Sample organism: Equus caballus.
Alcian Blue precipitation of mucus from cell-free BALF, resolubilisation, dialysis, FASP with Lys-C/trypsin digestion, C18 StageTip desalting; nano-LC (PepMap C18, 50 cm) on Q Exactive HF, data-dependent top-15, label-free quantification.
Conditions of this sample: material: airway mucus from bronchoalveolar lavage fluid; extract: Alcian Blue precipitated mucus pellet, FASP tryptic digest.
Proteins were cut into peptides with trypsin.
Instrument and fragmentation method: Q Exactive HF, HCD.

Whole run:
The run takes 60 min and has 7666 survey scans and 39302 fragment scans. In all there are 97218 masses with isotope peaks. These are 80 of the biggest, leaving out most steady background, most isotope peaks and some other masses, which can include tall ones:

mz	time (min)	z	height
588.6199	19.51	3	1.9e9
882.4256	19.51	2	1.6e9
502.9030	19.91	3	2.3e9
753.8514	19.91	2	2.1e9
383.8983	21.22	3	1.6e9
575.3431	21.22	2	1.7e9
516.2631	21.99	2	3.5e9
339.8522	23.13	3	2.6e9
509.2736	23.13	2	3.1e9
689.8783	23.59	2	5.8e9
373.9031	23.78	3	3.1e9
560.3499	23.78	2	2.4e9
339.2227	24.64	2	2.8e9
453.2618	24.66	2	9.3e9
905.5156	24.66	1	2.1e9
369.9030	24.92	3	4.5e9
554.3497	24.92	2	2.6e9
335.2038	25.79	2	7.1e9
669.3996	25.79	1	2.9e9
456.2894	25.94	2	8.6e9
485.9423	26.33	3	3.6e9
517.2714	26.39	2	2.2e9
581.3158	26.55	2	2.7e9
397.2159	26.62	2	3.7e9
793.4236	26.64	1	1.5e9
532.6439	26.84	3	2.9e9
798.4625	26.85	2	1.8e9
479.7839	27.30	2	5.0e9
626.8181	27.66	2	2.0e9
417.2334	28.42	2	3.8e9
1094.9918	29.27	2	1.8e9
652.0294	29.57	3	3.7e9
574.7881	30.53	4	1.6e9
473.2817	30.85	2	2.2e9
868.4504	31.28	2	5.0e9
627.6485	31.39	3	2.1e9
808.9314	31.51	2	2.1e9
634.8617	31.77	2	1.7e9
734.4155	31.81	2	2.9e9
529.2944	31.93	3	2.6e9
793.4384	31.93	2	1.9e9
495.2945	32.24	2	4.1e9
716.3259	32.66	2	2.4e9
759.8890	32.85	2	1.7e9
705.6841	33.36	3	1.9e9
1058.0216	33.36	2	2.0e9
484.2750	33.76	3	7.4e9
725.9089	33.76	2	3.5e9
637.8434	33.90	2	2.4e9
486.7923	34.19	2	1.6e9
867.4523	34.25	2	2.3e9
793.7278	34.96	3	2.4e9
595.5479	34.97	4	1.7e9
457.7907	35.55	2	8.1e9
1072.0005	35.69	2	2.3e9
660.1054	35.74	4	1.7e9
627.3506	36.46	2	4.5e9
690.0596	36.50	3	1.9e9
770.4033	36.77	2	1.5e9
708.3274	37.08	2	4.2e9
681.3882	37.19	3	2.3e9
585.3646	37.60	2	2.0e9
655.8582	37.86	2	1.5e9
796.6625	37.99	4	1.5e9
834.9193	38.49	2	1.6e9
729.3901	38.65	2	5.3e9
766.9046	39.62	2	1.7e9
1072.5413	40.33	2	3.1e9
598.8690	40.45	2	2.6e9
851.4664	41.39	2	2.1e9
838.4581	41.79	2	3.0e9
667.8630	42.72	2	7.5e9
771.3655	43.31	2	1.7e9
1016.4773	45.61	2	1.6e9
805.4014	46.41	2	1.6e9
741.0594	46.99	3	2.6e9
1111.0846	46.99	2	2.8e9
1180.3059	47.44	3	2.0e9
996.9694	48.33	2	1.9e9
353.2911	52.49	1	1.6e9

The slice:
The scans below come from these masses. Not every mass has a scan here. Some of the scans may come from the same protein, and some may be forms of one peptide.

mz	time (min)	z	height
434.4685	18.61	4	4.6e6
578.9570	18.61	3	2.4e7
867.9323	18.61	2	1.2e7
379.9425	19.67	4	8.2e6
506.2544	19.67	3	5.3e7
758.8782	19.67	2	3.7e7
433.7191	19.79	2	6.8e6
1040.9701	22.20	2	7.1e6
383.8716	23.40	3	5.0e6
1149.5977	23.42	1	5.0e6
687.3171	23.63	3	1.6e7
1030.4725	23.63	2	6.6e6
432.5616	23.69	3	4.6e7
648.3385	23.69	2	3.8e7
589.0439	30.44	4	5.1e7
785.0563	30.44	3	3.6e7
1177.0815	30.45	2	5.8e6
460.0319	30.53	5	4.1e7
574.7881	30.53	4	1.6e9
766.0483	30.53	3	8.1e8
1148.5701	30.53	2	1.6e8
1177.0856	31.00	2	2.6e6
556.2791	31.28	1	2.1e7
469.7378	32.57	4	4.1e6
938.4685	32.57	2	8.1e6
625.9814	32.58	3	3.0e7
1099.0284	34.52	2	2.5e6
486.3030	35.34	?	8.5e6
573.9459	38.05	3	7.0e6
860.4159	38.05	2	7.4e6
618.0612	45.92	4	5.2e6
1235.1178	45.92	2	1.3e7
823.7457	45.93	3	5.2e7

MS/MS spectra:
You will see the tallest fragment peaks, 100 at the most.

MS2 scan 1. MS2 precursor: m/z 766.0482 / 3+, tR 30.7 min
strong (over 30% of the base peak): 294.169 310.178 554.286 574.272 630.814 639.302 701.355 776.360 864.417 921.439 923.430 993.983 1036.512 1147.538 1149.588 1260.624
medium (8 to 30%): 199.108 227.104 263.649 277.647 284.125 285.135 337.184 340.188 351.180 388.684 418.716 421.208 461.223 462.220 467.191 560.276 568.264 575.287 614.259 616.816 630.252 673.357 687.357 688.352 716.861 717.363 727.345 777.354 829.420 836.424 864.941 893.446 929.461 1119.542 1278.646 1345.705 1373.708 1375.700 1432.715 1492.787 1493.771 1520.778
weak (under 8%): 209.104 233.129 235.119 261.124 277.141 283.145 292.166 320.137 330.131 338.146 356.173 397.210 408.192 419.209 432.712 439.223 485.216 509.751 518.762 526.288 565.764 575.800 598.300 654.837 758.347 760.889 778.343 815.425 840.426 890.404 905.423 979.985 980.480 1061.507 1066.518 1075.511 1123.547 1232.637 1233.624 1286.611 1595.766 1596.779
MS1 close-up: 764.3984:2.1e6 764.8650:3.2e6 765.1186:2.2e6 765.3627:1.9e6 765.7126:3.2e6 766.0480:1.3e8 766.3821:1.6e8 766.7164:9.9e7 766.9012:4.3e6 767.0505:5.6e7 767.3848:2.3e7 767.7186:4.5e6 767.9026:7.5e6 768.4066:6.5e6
Top hit: RHPYFYGPELLFHAEEYK (99%)
Protein: Albumin (ALB, P35747)
What each peak is: 199.108: int PE-CO, 209.104: int HA, 227.104: int PE, 233.129: int PY-CO, 235.119: int HP, 261.124: int PY, 277.141: b2-NH3, 277.647: b4^2, 284.125: int GPE, 285.135: int FH, 292.166: y2-H2O, 294.169: b2, 310.178: y2, 320.137: int HAE-H2O, 330.131: int AEE, 338.146: int HAE, 340.188: int PEL, 351.180: b5^2, 356.173: int FHA, 388.684: y6^2, 397.210: int GPEL, 408.192: int PYF, 421.208: y3-H2O, 432.712: b6^2, 439.223: y3, 461.223: b7^2, 462.220: y7^2, 467.191: int HAEE, 485.216: int FHAE, 509.751: b8^2, 518.762: y8^2, 526.288: a4, 554.286: b4, 565.764: b9-NH3^2, 568.264: y4, 574.272: b9^2, 630.814: b10^2, 639.302: y5, 673.357: a5, 687.357: b11^2, 688.352: y11^2, 701.355: b5, 716.861: y12^2, 717.363: y12^2+i, 758.347: y6-H2O, 760.889: b12^2, 776.360: y6, 829.420: b13^2, 836.424: a6, 864.417: b6, 864.941: b14^2, 893.446: a7, 905.423: y7-H2O, 921.439: b7, 923.430: y7, 929.461: b15^2, 993.983: b16^2, 1036.512: y8, 1061.507: y17-H2O^2, 1066.518: b17-H2O^2, 1075.511: b17^2, 1119.542: a9, 1147.538: b9, 1149.588: y9, 1260.624: b10, 1278.646: y10, 1345.705: a11, 1373.708: b11, 1375.700: y11, 1432.715: y12, 1492.787: a12, 1520.778: b12

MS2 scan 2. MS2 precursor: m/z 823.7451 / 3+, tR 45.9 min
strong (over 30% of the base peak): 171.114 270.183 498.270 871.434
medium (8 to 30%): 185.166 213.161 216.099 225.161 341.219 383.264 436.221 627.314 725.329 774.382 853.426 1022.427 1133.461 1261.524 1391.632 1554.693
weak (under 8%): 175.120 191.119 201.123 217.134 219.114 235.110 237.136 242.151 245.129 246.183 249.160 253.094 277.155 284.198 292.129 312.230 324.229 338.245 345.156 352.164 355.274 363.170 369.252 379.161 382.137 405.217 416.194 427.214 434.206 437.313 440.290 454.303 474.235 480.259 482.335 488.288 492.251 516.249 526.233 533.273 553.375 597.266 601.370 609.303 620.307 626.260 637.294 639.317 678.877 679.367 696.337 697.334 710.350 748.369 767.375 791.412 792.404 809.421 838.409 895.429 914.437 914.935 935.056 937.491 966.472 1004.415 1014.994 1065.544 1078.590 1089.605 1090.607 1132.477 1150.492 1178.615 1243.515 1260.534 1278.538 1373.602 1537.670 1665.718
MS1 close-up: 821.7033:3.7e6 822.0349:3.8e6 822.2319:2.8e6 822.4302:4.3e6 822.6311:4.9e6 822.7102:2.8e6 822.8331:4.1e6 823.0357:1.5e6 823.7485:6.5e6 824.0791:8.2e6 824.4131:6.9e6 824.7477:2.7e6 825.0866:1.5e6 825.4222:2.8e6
Top hit: GLVLVAFSQYLQQC[Trioxidation]PFEDHVK (90%)
Protein: Albumin (ALB, P35747)
What each peak is: 171.114: b2, 185.166: int LV-CO, 191.119: int AF-CO, 213.161: int LV, 216.099: int SQ, 217.134: int PF-CO, 219.114: int AF, 235.110: int FS, 237.136: int HV, 242.151: int LQ, 245.129: int PF, 246.183: y2, 249.160: int YL-CO, 253.094: int DH, 270.183: b3, 277.155: int YL, 284.198: int LVA, 292.129: int QY, 312.230: int VLV, 345.156: int FSQ-H2O, 352.164: int DHV, 355.274: a4, 363.170: int FSQ, 379.161: int SQY, 382.137: int EDH, 383.264: b4, 405.217: int QYL, 427.214: y7-H2O^2, 434.206: int AFSQ, 436.221: y7^2, 480.259: y4-H2O, 482.335: b5, 492.251: int SQYL, 498.270: y4, 526.233: int FSQY, 533.273: int QYLQ, 553.375: b6, 609.303: y5-H2O, 626.260: int PFEDH, 627.314: y5, 725.329: int PFEDHV, 774.382: y6, 853.426: y7-H2O, 871.434: y7, 1004.415: y8-H2O, 1022.427: y8, 1078.590: b10, 1132.477: y9-H2O, 1133.461: y9-NH3, 1150.492: y9, 1260.534: y10-H2O, 1261.524: y10-NH3, 1278.538: y10, 1391.632: y11, 1537.670: y12-NH3, 1554.693: y12, 1665.718: y13-NH3

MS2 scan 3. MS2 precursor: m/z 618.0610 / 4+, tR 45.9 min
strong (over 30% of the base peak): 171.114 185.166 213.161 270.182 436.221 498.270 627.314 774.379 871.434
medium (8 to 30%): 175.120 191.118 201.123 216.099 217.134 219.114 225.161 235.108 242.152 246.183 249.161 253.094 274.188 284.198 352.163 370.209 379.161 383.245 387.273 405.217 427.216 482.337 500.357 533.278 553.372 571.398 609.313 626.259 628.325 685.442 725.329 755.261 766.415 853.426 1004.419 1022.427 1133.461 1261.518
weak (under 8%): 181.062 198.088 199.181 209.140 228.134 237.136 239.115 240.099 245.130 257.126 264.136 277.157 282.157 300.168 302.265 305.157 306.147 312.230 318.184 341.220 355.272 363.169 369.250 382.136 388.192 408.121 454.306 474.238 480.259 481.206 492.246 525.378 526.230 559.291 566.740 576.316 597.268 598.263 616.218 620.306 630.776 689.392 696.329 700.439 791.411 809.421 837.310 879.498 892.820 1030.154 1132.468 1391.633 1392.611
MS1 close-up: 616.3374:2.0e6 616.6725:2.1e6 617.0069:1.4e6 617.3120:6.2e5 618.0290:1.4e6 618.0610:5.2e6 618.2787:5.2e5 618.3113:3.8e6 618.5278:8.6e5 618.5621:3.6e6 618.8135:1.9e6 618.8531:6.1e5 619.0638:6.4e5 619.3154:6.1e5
Same neutral mass as scan 2, in a different charge state and at about the same time. Shared peaks include scan 2's y2, y4, y5, y6, y7, y7^2, y8 and y11.
Top hit: GLVLVAFSQYLQQC[Trioxidation]PFEDHVK (90%)
Protein: Albumin (ALB, P35747)
What each peak is: 171.114: b2, 185.166: int LV-CO, 191.118: int AF-CO, 198.088: int SQ-H2O, 209.140: int HV-CO, 213.161: int LV, 216.099: int SQ, 217.134: int PF-CO, 219.114: int AF, 235.108: int FS, 237.136: int HV, 242.152: int LQ, 245.130: int PF, 246.183: y2, 249.161: int YL-CO, 253.094: int DH, 257.126: int QQ, 270.182: b3, 277.157: int YL, 284.198: int LVA, 305.157: y5-H2O^2, 306.147: int AFS, 312.230: int VLV, 318.184: int VAF, 352.163: int DHV, 363.169: int FSQ, 370.209: int LQQ, 379.161: int SQY, 382.136: int EDH, 383.245: y3, 405.217: int QYL, 408.121: int QQC[Trioxidation], 427.216: y7-H2O^2, 436.221: y7^2, 480.259: y4-H2O, 481.206: int EDHV, 482.337: b5, 492.246: int SQYL, 498.270: y4, 525.378: a6, 526.230: int FSQY, 533.278: int QYLQ, 553.372: b6, 566.740: y9-H2O^2, 626.259: int PFEDH, 627.314: y5, 630.776: y10-H2O^2, 700.439: b7, 725.329: int PFEDHV, 774.379: y6, 853.426: y7-H2O, 871.434: y7, 1004.419: y8-H2O, 1022.427: y8, 1132.468: y9-H2O, 1133.461: y9-NH3, 1261.518: y10-NH3, 1391.633: y11

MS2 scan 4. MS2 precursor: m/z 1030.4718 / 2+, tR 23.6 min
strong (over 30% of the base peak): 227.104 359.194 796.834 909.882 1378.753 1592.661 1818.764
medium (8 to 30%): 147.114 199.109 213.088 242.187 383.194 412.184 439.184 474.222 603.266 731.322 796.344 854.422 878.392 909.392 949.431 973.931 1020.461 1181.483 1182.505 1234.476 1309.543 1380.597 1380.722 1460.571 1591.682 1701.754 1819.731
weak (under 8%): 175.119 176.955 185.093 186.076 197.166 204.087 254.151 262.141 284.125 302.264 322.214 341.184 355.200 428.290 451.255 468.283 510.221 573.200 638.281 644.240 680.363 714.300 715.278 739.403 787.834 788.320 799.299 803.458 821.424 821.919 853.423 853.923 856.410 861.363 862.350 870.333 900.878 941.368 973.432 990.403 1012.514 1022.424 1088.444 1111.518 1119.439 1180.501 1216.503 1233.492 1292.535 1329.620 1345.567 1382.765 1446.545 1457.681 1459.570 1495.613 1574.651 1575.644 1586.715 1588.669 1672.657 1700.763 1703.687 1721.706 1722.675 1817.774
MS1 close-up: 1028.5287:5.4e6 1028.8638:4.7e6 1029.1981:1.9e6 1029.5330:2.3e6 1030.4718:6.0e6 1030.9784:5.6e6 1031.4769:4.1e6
Top hit: LKPEPDAQ[Deamidated]C[Carbamidomethyl]AAFQEDPDK (98%)
Protein: Albumin (ALB, P35747)
What each peak is: 147.114: y1, 185.093: int PD-CO, 199.109: int PE-CO, 213.088: int PD, 227.104: int PE, 242.187: b2, 262.141: y2, 284.125: int PDA, 322.214: b3-NH3, 341.184: y3-H2O, 355.200: int KPE, 359.194: y3, 439.184: int PEPD, 451.255: b4-NH3, 468.283: b4, 474.222: y4, 510.221: int PEPDA, 573.200: int PDAQ[Deamidated]C[Carbamidomethyl], 603.266: y5, 644.240: int PDAQ[Deamidated]C[Carbamidomethyl]A, 680.363: b6, 714.300: y6-NH3, 731.322: y6, 787.834: y14-H2O^2, 788.320: y14-NH3^2, 796.834: y14^2, 861.363: y15^2, 878.392: y7, 900.878: y16-H2O^2, 909.882: y16^2, 949.431: y8, 973.931: y17^2, 1020.461: y9, 1111.518: b10, 1180.501: y10, 1309.543: y11, 1329.620: b12, 1457.681: b13, 1495.613: y13, 1574.651: y14-H2O, 1575.644: y14-NH3, 1586.715: b14, 1592.661: y14, 1701.754: b15, 1703.687: y15-H2O, 1721.706: y15, 1818.764: y16

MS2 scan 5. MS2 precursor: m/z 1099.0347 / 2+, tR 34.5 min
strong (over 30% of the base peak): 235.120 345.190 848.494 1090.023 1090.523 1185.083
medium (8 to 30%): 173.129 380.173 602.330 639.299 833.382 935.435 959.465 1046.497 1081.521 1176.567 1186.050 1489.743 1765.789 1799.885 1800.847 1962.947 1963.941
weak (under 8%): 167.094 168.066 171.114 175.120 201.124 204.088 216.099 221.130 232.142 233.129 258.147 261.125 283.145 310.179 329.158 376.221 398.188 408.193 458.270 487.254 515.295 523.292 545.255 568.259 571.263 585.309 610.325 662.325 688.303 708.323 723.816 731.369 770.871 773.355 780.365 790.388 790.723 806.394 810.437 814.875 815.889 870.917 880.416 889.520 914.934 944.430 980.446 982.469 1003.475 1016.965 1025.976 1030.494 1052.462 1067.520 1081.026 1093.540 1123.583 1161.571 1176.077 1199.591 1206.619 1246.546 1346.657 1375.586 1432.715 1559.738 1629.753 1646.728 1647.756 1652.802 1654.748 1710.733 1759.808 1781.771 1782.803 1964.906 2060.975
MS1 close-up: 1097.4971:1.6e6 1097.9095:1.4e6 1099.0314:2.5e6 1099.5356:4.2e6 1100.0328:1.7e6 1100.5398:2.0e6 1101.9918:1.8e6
Against scan 1, the neutral mass is about 99.07 Da lighter. Recurring here: scan 1's y2, y4 and y5. Moved by the same mass, divided by the ion's charge: that scan's b16^2 to 944.430 (b15^2 here), b17^2 to 1025.976 (b16^2 here).
Top hit: HPYFYGPELLFH[Carbamidomethyl]AEEYK (90%)
Protein: Albumin (ALB, P35747)
What each peak is: 235.120: b2, 310.179: y2, 380.173: b3-H2O, 398.188: b3, 408.193: int PYF, 545.255: b4, 568.259: y4, 639.299: y5, 708.323: b5, 770.871: b12-H2O^2, 806.394: b13-H2O^2, 833.382: y6, 870.917: b14-H2O^2, 935.435: b15-H2O^2, 944.430: b15^2, 980.446: y7, 1016.965: b16-H2O^2, 1025.976: b16^2, 1030.494: y16^2, 1090.023: precursor-H2O^2, 1090.523: precursor-NH3^2, 1093.540: y8, 1199.591: b10-H2O, 1206.619: y9, 1346.657: b11-H2O, 1432.715: y11, 1489.743: y12, 1652.802: y13, 1799.885: y14, 1962.947: y15, 1963.941: y15+i

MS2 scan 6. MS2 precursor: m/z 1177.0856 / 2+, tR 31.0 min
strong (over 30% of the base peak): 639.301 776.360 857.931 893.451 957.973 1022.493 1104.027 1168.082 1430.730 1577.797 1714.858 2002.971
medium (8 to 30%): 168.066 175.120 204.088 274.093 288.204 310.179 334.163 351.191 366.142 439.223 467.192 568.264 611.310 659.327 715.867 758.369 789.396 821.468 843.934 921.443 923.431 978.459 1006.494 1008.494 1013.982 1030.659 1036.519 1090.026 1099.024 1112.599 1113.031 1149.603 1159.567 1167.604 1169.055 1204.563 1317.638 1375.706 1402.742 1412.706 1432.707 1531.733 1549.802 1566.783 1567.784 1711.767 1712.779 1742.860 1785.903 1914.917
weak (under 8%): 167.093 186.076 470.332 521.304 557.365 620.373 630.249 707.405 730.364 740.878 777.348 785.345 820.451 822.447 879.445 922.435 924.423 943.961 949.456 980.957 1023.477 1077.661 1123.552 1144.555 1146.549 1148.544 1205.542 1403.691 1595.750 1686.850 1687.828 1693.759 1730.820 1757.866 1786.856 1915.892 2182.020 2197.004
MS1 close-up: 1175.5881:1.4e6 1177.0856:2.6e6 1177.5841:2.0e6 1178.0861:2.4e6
Against scan 1, this peptide measures about 57.03 Da heavier. The peaks in common include that scan's y4, y5, y6, y7, y8, y9, y11 and y12. Moved by the same mass: that scan's b4 to 611.310, b6 to 921.443, b7 to 978.459, b9 to 1204.563, b10 to 1317.638.
Top hit: RH[Carbamidomethyl]PYFYGPELLFHAEEYK (90%)
Protein: Albumin (ALB, P35747)
What each peak is: 310.179: y2, 334.163: b2-NH3, 351.191: b2, 439.223: y3, 467.192: int HAEE, 568.264: y4, 611.310: b4, 639.301: y5, 659.327: b10^2, 715.867: b11^2, 758.369: b5, 776.360: y6, 789.396: b12^2, 857.931: b13^2, 893.451: b14^2, 921.443: b6, 923.431: y7, 949.456: b15-NH3^2, 957.973: b15^2, 978.459: b7, 1013.982: b16-NH3^2, 1022.493: b16^2, 1036.519: y8, 1090.026: y17-H2O^2, 1099.024: y17^2, 1104.027: b17^2, 1149.603: y9, 1168.082: precursor-H2O^2, 1204.563: b9, 1317.638: b10, 1375.706: y11, 1402.742: a11, 1412.706: b11-H2O, 1430.730: b11, 1432.707: y12, 1549.802: a12, 1577.797: b12, 1714.858: b13, 1742.860: y14, 1785.903: b14, 1914.917: b15, 2002.971: y16

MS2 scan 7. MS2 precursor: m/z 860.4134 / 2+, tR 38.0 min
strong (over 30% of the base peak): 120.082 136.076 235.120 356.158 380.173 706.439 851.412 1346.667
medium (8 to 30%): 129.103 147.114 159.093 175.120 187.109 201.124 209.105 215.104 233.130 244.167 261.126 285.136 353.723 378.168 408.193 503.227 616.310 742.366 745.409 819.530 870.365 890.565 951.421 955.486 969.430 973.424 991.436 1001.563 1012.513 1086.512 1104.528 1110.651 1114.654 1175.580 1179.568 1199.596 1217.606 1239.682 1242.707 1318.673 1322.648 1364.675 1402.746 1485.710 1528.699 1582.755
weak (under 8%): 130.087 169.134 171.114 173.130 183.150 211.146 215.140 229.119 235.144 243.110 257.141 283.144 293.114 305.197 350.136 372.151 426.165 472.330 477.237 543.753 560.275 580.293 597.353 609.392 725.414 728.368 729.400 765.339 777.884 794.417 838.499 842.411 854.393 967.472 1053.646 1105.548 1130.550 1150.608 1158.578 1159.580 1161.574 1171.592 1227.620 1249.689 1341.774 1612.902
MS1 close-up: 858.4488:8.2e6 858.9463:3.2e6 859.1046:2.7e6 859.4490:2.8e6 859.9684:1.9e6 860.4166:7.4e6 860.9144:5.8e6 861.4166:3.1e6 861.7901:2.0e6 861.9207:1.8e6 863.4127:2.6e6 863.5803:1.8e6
Relative to scan 5, this peptide measures about 477.24 Da lighter. Shared peaks include that scan's b2. Shifted by that mass: that scan's y8 to 616.310 (y5 here), y11 to 955.486 (y8 here), y12 to 1012.513 (y9 here), y13 to 1175.580 (y10 here), y14 to 1322.648 (y11 here).
Top hit: HPYFYGPELLFHAE (99%)
Protein: Albumin (ALB, P35747)
What each peak is: 120.082: imm F, 136.076: imm Y, 209.105: int HA, 233.130: int PY-CO, 235.120: b2, 257.141: int FH-CO, 261.126: int PY, 285.136: int FH, 356.158: y3, 380.173: b3-H2O, 408.193: int PYF, 503.227: y4, 543.753: b9-H2O^2, 616.310: y5, 729.400: y6, 742.366: b12-H2O^2, 765.339: b6, 777.884: b13-H2O^2, 851.412: precursor-H2O^2, 955.486: y8, 973.424: b8-H2O, 991.436: b8, 1012.513: y9, 1086.512: b9-H2O, 1104.528: b9, 1175.580: y10, 1199.596: b10-H2O, 1217.606: b10, 1322.648: y11, 1346.667: b11-H2O, 1364.675: b11, 1485.710: y12, 1582.755: y13

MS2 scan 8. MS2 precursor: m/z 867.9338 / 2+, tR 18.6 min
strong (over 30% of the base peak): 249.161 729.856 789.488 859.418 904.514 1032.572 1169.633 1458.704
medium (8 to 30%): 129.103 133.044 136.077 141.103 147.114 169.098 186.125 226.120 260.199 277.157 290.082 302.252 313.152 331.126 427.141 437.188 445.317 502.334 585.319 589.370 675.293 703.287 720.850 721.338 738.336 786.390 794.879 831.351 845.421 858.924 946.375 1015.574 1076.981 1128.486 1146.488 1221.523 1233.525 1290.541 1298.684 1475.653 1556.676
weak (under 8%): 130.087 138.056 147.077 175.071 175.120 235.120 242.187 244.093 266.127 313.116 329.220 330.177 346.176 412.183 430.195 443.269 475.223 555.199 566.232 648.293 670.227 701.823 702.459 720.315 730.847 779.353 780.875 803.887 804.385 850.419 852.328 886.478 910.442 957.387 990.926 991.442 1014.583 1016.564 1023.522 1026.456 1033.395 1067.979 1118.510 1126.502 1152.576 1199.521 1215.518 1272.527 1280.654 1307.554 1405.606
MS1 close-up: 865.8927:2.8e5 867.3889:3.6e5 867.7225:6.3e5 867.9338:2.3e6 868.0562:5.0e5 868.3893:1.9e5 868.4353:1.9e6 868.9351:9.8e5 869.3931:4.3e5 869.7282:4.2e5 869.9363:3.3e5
Top hit: YIC[Carbamidomethyl]EHQDSISGK[Carbamidomethyl]LK (90%)
Protein: Albumin (ALB, P35747)
What each peak is: 129.103: y1-H2O, 130.087: y1-NH3, 133.044: imm C(cam), 136.077: imm Y, 147.114: y1, 242.187: y2-H2O, 244.093: int QD, 249.161: a2, 260.199: y2, 266.127: int HQ, 277.157: b2, 290.082: int C[Carbamidomethyl]E, 313.116: int QDS-H2O, 330.177: int SGK[Carbamidomethyl], 331.126: int QDS, 427.141: int C[Carbamidomethyl]EH, 437.188: b3, 445.317: y3, 502.334: y4, 555.199: int C[Carbamidomethyl]EHQ, 566.232: b4, 585.319: y10^2, 589.370: y5, 675.293: a5, 702.459: y6, 703.287: b5, 720.850: y12-H2O^2, 721.338: y12-NH3^2, 729.856: y12^2, 738.336: b12^2, 786.390: y13^2, 789.488: y7, 794.879: b13^2, 831.351: b6, 858.924: precursor-H2O^2, 859.418: precursor-NH3^2, 904.514: y8, 946.375: b7, 1032.572: y9, 1033.395: b8, 1128.486: b9-H2O, 1146.488: b9, 1169.633: y10, 1215.518: b10-H2O, 1233.525: b10, 1272.527: b11-H2O, 1280.654: y11-H2O, 1290.541: b11, 1298.684: y11, 1458.704: y12, 1475.653: b12

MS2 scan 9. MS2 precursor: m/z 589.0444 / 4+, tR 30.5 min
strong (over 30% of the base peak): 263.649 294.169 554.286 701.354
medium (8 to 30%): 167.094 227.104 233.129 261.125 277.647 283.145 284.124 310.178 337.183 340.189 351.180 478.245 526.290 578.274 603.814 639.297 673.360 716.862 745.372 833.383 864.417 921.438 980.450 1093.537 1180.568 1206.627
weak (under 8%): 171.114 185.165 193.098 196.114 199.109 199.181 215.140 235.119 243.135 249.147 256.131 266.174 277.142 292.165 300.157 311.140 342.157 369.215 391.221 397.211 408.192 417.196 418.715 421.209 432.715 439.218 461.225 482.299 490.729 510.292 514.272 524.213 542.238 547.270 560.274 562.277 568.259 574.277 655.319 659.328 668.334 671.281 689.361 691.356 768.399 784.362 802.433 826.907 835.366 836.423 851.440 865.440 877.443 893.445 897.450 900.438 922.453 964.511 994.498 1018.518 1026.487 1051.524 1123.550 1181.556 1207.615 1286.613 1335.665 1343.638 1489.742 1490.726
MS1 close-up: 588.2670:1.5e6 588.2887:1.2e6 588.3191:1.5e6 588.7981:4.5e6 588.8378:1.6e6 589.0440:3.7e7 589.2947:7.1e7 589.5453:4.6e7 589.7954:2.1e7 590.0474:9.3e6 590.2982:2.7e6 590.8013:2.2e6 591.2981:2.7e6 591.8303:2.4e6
Same neutral mass as scan 6, at another charge. A modification may sit on another residue here, which would move the fragments between the two sites. Recurring here: scan 6's b14^2, y2, y3, y4 and y5.
Top hit: RHPYFYGPELLFH[Carbamidomethyl]AEEYK (90%)
Protein: Albumin (ALB, P35747)
What each peak is: 196.114: b3^2, 199.109: int PE-CO, 215.140: int EL-CO, 227.104: int PE, 233.129: int PY-CO, 235.119: int HP, 243.135: int EL, 261.125: int PY, 266.174: a2, 277.142: b2-NH3, 277.647: b4^2, 283.145: int YF-CO, 284.124: int GPE, 292.165: y2-H2O, 294.169: b2, 310.178: y2, 311.140: int YF, 340.189: int PEL, 342.157: int FH[Carbamidomethyl], 351.180: b5^2, 391.221: b3, 397.211: int GPEL, 408.192: y6-H2O^2, 417.196: y6^2, 421.209: y3-H2O, 432.715: b6^2, 439.218: y3, 461.225: b7^2, 478.245: y11^3, 490.729: y7^2, 524.213: int H[Carbamidomethyl]AEE, 526.290: a4, 542.238: int FH[Carbamidomethyl]AE, 547.270: y8^2, 554.286: b4, 568.259: y4, 574.277: b9^2, 603.814: y9^2, 639.297: y5, 659.328: y10-H2O^2, 668.334: y10^2, 673.360: a5, 701.354: b5, 716.862: y11^2, 745.372: y12^2, 826.907: y13^2, 833.383: y6, 836.423: a6, 864.417: b6, 893.445: b14^2, 900.438: y14^2, 921.438: b7, 980.450: y7, 1093.537: y8, 1206.627: y9, 1335.665: y10, 1489.742: y12

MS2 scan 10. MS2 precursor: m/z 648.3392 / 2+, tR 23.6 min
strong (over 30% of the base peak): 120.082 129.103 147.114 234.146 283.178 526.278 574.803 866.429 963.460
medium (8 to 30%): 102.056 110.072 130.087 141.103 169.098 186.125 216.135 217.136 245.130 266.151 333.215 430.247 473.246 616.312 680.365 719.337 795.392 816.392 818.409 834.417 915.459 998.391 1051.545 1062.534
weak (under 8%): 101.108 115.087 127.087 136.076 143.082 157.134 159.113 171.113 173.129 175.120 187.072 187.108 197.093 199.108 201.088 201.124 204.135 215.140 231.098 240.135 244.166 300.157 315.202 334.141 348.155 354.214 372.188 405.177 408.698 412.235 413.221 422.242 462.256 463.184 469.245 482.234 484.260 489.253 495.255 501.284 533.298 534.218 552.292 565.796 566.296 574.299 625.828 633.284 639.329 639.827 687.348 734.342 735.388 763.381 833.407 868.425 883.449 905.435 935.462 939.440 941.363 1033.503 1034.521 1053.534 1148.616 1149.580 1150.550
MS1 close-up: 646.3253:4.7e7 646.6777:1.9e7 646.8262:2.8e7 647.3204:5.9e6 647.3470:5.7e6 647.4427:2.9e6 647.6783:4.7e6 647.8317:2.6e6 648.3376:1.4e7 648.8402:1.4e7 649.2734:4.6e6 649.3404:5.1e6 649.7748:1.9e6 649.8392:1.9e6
Top hit: FPK[Carbamidomethyl]ADFAEVSK (90%)
Protein: Albumin (ALB, P35747)
What each peak is: 101.108: imm K, 102.056: imm E, 120.082: imm F, 129.103: y1-H2O, 130.087: y1-NH3, 147.114: y1, 159.113: int VS-CO, 169.098: int VS-H2O, 187.072: int AD, 187.108: int VS, 201.088: int AE, 216.135: y2-H2O, 217.136: a2, 234.146: y2, 245.130: b2, 283.178: int PK[Carbamidomethyl], 300.157: int AEV, 315.202: y3-H2O, 333.215: y3, 334.141: int ADF, 348.155: int FAE, 354.214: int PK[Carbamidomethyl]A, 372.188: int K[Carbamidomethyl]AD, 405.177: int ADFA, 412.235: b3-H2O, 413.221: b3-NH3, 430.247: b3, 462.256: y4, 463.184: int DFAE, 469.245: int PK[Carbamidomethyl]AD, 482.234: b8^2, 484.260: b4-NH3, 501.284: b4, 526.278: y9^2, 533.298: y5, 565.796: y10-H2O^2, 566.296: y10-NH3^2, 574.803: y10^2, 616.312: b5, 639.329: precursor-H2O^2, 639.827: precursor-NH3^2, 680.365: y6, 687.348: int PK[Carbamidomethyl]ADFA, 735.388: a6, 763.381: b6, 795.392: y7, 834.417: b7, 866.429: y8, 935.462: a8, 963.460: b8, 1034.521: y9-NH3, 1051.545: y9, 1062.534: b9

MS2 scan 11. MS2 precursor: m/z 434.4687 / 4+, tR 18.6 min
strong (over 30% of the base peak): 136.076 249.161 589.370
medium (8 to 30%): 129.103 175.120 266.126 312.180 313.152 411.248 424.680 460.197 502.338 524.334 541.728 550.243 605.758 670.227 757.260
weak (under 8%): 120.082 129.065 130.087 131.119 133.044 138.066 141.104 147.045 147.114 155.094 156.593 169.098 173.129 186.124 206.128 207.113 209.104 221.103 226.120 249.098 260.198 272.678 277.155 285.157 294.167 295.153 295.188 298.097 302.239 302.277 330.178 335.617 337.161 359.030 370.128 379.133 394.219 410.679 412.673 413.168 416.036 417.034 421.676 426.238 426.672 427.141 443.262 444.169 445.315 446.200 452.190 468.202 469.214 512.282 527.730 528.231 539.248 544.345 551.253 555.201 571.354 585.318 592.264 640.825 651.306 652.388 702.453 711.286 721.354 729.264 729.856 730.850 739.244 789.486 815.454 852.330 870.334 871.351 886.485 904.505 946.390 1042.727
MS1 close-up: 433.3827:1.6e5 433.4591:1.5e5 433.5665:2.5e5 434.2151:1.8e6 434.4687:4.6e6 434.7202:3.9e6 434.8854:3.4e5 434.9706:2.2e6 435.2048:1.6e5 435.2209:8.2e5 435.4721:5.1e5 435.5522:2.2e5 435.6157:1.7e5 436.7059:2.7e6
Same neutral mass as scan 8, in a different charge state and at about the same time. Shared peaks include that scan's y3, y4, y5, y6, y7, y8, y10^2 and y12^2.
Top hit: YIC[Carbamidomethyl]EHQDSISGK[Carbamidomethyl]LK (90%)
Protein: Albumin (ALB, P35747)
What each peak is: 129.103: y1-H2O, 130.087: y1-NH3, 133.044: imm C(cam), 136.076: imm Y, 147.114: y1, 249.161: a2, 260.198: y2, 277.155: b2, 295.188: y5^2, 330.178: int SGK[Carbamidomethyl], 427.141: int C[Carbamidomethyl]EH, 443.262: int ISGK[Carbamidomethyl], 445.315: y3, 502.338: y4, 555.201: int C[Carbamidomethyl]EHQ, 571.354: y5-H2O, 585.318: y10^2, 589.370: y5, 702.453: y6, 729.856: y12^2, 789.486: y7, 904.505: y8

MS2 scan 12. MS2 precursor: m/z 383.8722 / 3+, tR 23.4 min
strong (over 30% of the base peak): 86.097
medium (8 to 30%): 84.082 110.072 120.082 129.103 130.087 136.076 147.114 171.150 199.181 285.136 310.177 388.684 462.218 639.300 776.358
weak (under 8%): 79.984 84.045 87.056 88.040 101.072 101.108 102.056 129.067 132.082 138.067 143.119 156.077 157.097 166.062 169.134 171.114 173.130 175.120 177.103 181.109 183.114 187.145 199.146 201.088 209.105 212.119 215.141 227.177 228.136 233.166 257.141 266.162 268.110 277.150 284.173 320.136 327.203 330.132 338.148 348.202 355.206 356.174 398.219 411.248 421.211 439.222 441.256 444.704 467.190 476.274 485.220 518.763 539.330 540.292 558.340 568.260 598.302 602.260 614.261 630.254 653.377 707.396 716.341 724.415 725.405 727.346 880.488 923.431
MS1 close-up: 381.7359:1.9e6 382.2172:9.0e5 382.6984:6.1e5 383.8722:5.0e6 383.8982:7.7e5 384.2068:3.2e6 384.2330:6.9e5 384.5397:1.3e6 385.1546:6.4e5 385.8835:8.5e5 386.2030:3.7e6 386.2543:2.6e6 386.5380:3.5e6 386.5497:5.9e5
Compared with scan 5, this peptide measures about 1047.46 Da lighter. The peaks in common include that scan's y2, y4 and y5.
Top hit: LLFHAEEYK (99%)
Protein: Albumin (ALB, P35747)
What each peak is: 84.045: imm E-H2O, 84.082: imm K-NH3, 86.097: imm L/I, 101.108: imm K, 102.056: imm E, 110.072: imm H, 120.082: imm F, 129.103: y1-H2O, 130.087: y1-NH3, 136.076: imm Y, 147.114: y1, 181.109: int HA-CO, 199.181: a2, 201.088: int AE, 209.105: int HA, 227.177: b2, 257.141: int FH-CO, 285.136: int FH, 310.177: y2, 320.136: int HAE-H2O, 330.132: int AEE, 338.148: int HAE, 356.174: int FHA, 388.684: y6^2, 398.219: int LFH, 421.211: y3-H2O, 439.222: y3, 462.218: y7^2, 467.190: int HAEE, 485.220: int FHAE, 518.763: y8^2, 568.260: y4, 639.300: y5, 776.358: y6, 923.431: y7

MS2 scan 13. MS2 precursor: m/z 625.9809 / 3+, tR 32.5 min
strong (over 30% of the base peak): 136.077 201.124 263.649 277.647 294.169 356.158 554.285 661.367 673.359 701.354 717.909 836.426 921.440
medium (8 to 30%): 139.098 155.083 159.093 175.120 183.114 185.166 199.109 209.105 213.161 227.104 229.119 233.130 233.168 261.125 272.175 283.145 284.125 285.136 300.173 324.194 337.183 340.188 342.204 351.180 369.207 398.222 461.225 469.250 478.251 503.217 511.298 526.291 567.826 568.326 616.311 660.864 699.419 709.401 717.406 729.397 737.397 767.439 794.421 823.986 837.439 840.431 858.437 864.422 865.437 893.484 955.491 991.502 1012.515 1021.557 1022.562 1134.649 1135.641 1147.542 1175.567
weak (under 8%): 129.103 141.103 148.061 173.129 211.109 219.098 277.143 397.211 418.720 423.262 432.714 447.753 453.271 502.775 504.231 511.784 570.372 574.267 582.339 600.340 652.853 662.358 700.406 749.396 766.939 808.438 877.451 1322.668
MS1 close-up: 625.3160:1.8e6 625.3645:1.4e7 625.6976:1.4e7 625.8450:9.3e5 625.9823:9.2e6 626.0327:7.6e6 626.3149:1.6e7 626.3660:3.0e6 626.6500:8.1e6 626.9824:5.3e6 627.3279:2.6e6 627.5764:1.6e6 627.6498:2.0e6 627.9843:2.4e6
Against scan 7, this peptide measures about 156.11 Da heavier. The peaks in common include that scan's y3, y5, y6, y8, y9 and y10. Moved by the same mass: scan 7's b6 to 921.440 (b7 here), b8 to 1147.542 (b9 here).
Top hit: RHPYFYGPELLFHAE (99%)
Protein: Albumin (ALB, P35747)
What each peak is: 136.077: imm Y, 148.061: y1, 219.098: y2, 277.143: b2-NH3, 277.647: b4^2, 284.125: int GPE, 294.169: b2, 340.188: int PEL, 351.180: b5^2, 356.158: y3, 397.211: int GPEL, 398.222: int LFH, 432.714: b6^2, 453.271: int PELL, 461.225: b7^2, 469.250: y8-H2O^2, 478.251: y8^2, 526.291: a4, 554.285: b4, 574.267: b9^2, 600.340: int PELLF, 616.311: y5, 673.359: a5, 701.354: b5, 729.397: y6, 737.397: int PELLFH, 836.426: a6, 840.431: y7-H2O, 858.437: y7, 864.422: b6, 921.440: b7, 955.491: y8, 1012.515: y9, 1147.542: b9, 1175.567: y10

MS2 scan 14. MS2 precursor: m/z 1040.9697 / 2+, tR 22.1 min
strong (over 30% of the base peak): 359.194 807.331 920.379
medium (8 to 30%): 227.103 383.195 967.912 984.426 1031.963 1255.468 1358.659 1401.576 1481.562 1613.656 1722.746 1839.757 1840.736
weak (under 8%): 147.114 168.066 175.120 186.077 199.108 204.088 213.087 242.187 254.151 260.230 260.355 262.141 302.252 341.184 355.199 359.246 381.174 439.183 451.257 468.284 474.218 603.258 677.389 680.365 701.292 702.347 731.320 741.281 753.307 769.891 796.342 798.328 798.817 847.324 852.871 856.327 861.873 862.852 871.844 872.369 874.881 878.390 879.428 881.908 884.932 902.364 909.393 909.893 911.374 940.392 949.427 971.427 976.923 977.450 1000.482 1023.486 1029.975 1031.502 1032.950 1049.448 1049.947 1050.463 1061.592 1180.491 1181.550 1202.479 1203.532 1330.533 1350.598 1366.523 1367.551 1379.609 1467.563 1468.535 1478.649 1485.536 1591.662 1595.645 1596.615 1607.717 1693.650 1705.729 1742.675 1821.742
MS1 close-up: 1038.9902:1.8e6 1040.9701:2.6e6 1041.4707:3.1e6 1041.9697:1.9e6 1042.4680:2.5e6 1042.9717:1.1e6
Top hit: unassigned

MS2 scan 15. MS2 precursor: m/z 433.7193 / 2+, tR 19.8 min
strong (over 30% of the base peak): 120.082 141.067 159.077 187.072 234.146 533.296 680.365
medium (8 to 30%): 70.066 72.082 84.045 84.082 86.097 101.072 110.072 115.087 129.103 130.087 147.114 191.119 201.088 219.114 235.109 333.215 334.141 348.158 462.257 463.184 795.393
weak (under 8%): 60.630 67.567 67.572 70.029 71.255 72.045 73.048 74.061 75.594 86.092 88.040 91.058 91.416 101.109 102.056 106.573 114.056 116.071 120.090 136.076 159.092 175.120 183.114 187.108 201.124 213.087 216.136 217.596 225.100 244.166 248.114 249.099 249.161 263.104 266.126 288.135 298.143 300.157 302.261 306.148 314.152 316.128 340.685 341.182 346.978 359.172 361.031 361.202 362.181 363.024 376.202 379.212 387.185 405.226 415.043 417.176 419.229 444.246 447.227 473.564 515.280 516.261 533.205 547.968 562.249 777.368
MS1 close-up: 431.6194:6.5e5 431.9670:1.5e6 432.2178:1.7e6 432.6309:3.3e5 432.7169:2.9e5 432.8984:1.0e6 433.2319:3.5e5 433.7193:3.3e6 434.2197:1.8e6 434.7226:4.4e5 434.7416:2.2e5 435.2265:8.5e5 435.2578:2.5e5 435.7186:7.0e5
Compared with scan 10, the neutral mass is about 429.24 Da lighter. Recurring here: that scan's y1, y2, y3, y4, y5, y6 and y7. Shifted by that mass: scan 10's b5 to 187.072 (b2 here), b6 to 334.141 (b3 here).
Top hit: ADFAEVSK (99%)
Protein: Albumin (ALB, P35747)
What each peak is: 72.082: imm V, 84.045: imm E-H2O, 84.082: imm K-NH3, 88.040: imm D, 101.109: imm K, 102.056: imm E, 120.082: imm F, 129.103: y1-H2O, 130.087: y1-NH3, 147.114: y1, 159.077: a2, 187.072: b2, 187.108: int VS, 191.119: int FA-CO, 201.088: int AE, 216.136: y2-H2O, 219.114: int FA, 234.146: y2, 235.109: int DF-CO, 263.104: int DF, 300.157: int AEV, 306.148: a3, 316.128: b3-H2O, 333.215: y3, 334.141: b3, 340.685: y6^2, 348.158: int FAE, 444.246: y4-H2O, 447.227: int FAEV, 462.257: y4, 463.184: int DFAE, 515.280: y5-H2O, 533.296: y5, 680.365: y6, 795.393: y7

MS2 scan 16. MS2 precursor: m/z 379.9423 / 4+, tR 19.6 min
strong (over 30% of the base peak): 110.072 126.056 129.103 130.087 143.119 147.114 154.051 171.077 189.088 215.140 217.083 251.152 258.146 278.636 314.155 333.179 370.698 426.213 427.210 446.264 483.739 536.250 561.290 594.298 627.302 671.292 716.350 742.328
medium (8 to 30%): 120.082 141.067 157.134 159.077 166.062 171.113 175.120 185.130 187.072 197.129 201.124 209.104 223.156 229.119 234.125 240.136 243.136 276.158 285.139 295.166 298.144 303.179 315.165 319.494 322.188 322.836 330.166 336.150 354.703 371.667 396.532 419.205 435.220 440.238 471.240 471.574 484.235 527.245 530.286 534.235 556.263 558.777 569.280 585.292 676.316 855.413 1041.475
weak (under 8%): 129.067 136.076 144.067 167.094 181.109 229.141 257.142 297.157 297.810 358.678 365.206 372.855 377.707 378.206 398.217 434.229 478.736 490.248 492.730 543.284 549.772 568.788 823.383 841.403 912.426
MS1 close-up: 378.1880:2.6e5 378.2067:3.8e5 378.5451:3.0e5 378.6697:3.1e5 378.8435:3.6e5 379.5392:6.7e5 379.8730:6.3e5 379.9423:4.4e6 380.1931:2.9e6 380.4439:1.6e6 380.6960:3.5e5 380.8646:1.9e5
Top hit: SEIAHRFN[Deamidated]DLGEK (98%)
Protein: Albumin (ALB, P35747)
What each peak is: 110.072: imm H, 120.082: imm F, 129.103: y1-H2O, 130.087: y1-NH3, 143.119: int LG-CO, 147.114: y1, 157.134: int IA-CO, 159.077: int GE-CO, 167.094: y3^2, 171.113: int LG, 181.109: int AH-CO, 185.130: int IA, 187.072: int GE, 189.088: a2, 201.124: int DL-CO, 209.104: int AH, 215.140: int EI-CO, 217.083: b2, 229.119: int DL, 243.136: int EI, 258.146: y2-H2O, 276.158: y2, 315.165: y3-H2O, 319.494: b8^3, 322.188: int IAH, 330.166: b3, 333.179: y3, 365.206: int AHR, 372.855: y9^3, 396.532: y10^3, 419.205: int RFN[Deamidated], 434.229: y11^3, 446.264: y4, 478.736: b8^2, 490.248: y8^2, 527.245: b9-H2O^2, 534.235: int RFN[Deamidated]D, 536.250: b9^2, 543.284: y5-H2O, 549.772: y9-H2O^2, 556.263: int HRFN[Deamidated], 558.777: y9^2, 561.290: y5, 585.292: y10-H2O^2, 594.298: y10^2, 676.316: y6, 823.383: y7

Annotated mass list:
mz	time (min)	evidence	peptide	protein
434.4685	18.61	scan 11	YIC[Carbamidomethyl]EHQDSISGK[Carbamidomethyl]LK	ALB
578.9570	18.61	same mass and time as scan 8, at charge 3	YIC[Carbamidomethyl]EHQDSISGK[Carbamidomethyl]LK	ALB
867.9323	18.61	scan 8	YIC[Carbamidomethyl]EHQDSISGK[Carbamidomethyl]LK	ALB
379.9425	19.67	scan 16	SEIAHRFN[Deamidated]DLGEK	ALB
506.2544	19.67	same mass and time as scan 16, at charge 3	SEIAHRFN[Deamidated]DLGEK	ALB
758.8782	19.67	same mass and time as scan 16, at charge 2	SEIAHRFN[Deamidated]DLGEK	ALB
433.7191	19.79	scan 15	ADFAEVSK	ALB
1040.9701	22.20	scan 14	unknown	-
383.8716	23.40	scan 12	LLFHAEEYK	ALB
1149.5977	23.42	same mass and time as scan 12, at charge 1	LLFHAEEYK	ALB
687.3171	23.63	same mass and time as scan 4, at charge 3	LKPEPDAQ[Deamidated]C[Carbamidomethyl]AAFQEDPDK	ALB
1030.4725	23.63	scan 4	LKPEPDAQ[Deamidated]C[Carbamidomethyl]AAFQEDPDK	ALB
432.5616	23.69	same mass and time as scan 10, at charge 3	FPK[Carbamidomethyl]ADFAEVSK	ALB
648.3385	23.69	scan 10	FPK[Carbamidomethyl]ADFAEVSK	ALB
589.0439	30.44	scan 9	RHPYFYGPELLFH[Carbamidomethyl]AEEYK	ALB
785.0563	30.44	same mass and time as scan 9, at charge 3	RHPYFYGPELLFH[Carbamidomethyl]AEEYK	ALB
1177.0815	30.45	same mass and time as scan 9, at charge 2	RHPYFYGPELLFH[Carbamidomethyl]AEEYK	ALB
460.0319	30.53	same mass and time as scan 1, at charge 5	RHPYFYGPELLFHAEEYK	ALB
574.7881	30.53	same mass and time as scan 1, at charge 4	RHPYFYGPELLFHAEEYK	ALB
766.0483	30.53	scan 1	RHPYFYGPELLFHAEEYK	ALB
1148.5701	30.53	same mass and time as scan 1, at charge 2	RHPYFYGPELLFHAEEYK	ALB
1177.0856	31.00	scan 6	RH[Carbamidomethyl]PYFYGPELLFHAEEYK	ALB
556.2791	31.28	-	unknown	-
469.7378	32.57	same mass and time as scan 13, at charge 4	RHPYFYGPELLFHAE	ALB
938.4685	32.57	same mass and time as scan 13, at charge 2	RHPYFYGPELLFHAE	ALB
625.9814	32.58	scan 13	RHPYFYGPELLFHAE	ALB
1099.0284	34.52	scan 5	HPYFYGPELLFH[Carbamidomethyl]AEEYK	ALB
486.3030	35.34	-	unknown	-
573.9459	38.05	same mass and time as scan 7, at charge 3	HPYFYGPELLFHAE	ALB
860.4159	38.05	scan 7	HPYFYGPELLFHAE	ALB
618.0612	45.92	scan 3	GLVLVAFSQYLQQC[Trioxidation]PFEDHVK	ALB
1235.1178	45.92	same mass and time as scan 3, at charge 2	GLVLVAFSQYLQQC[Trioxidation]PFEDHVK	ALB
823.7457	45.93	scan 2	GLVLVAFSQYLQQC[Trioxidation]PFEDHVK	ALB

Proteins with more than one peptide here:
- Scans 1, 2, 3, 4, 5, 6, 7, 8, 9, 10, 11, 12, 13, 15 and 16: 11 peptides of Albumin (ALB, P35747). These scans cover residues 29-41, 45-65, 139-156, 168-185, 246-256 and 286-299 of its 607 residues.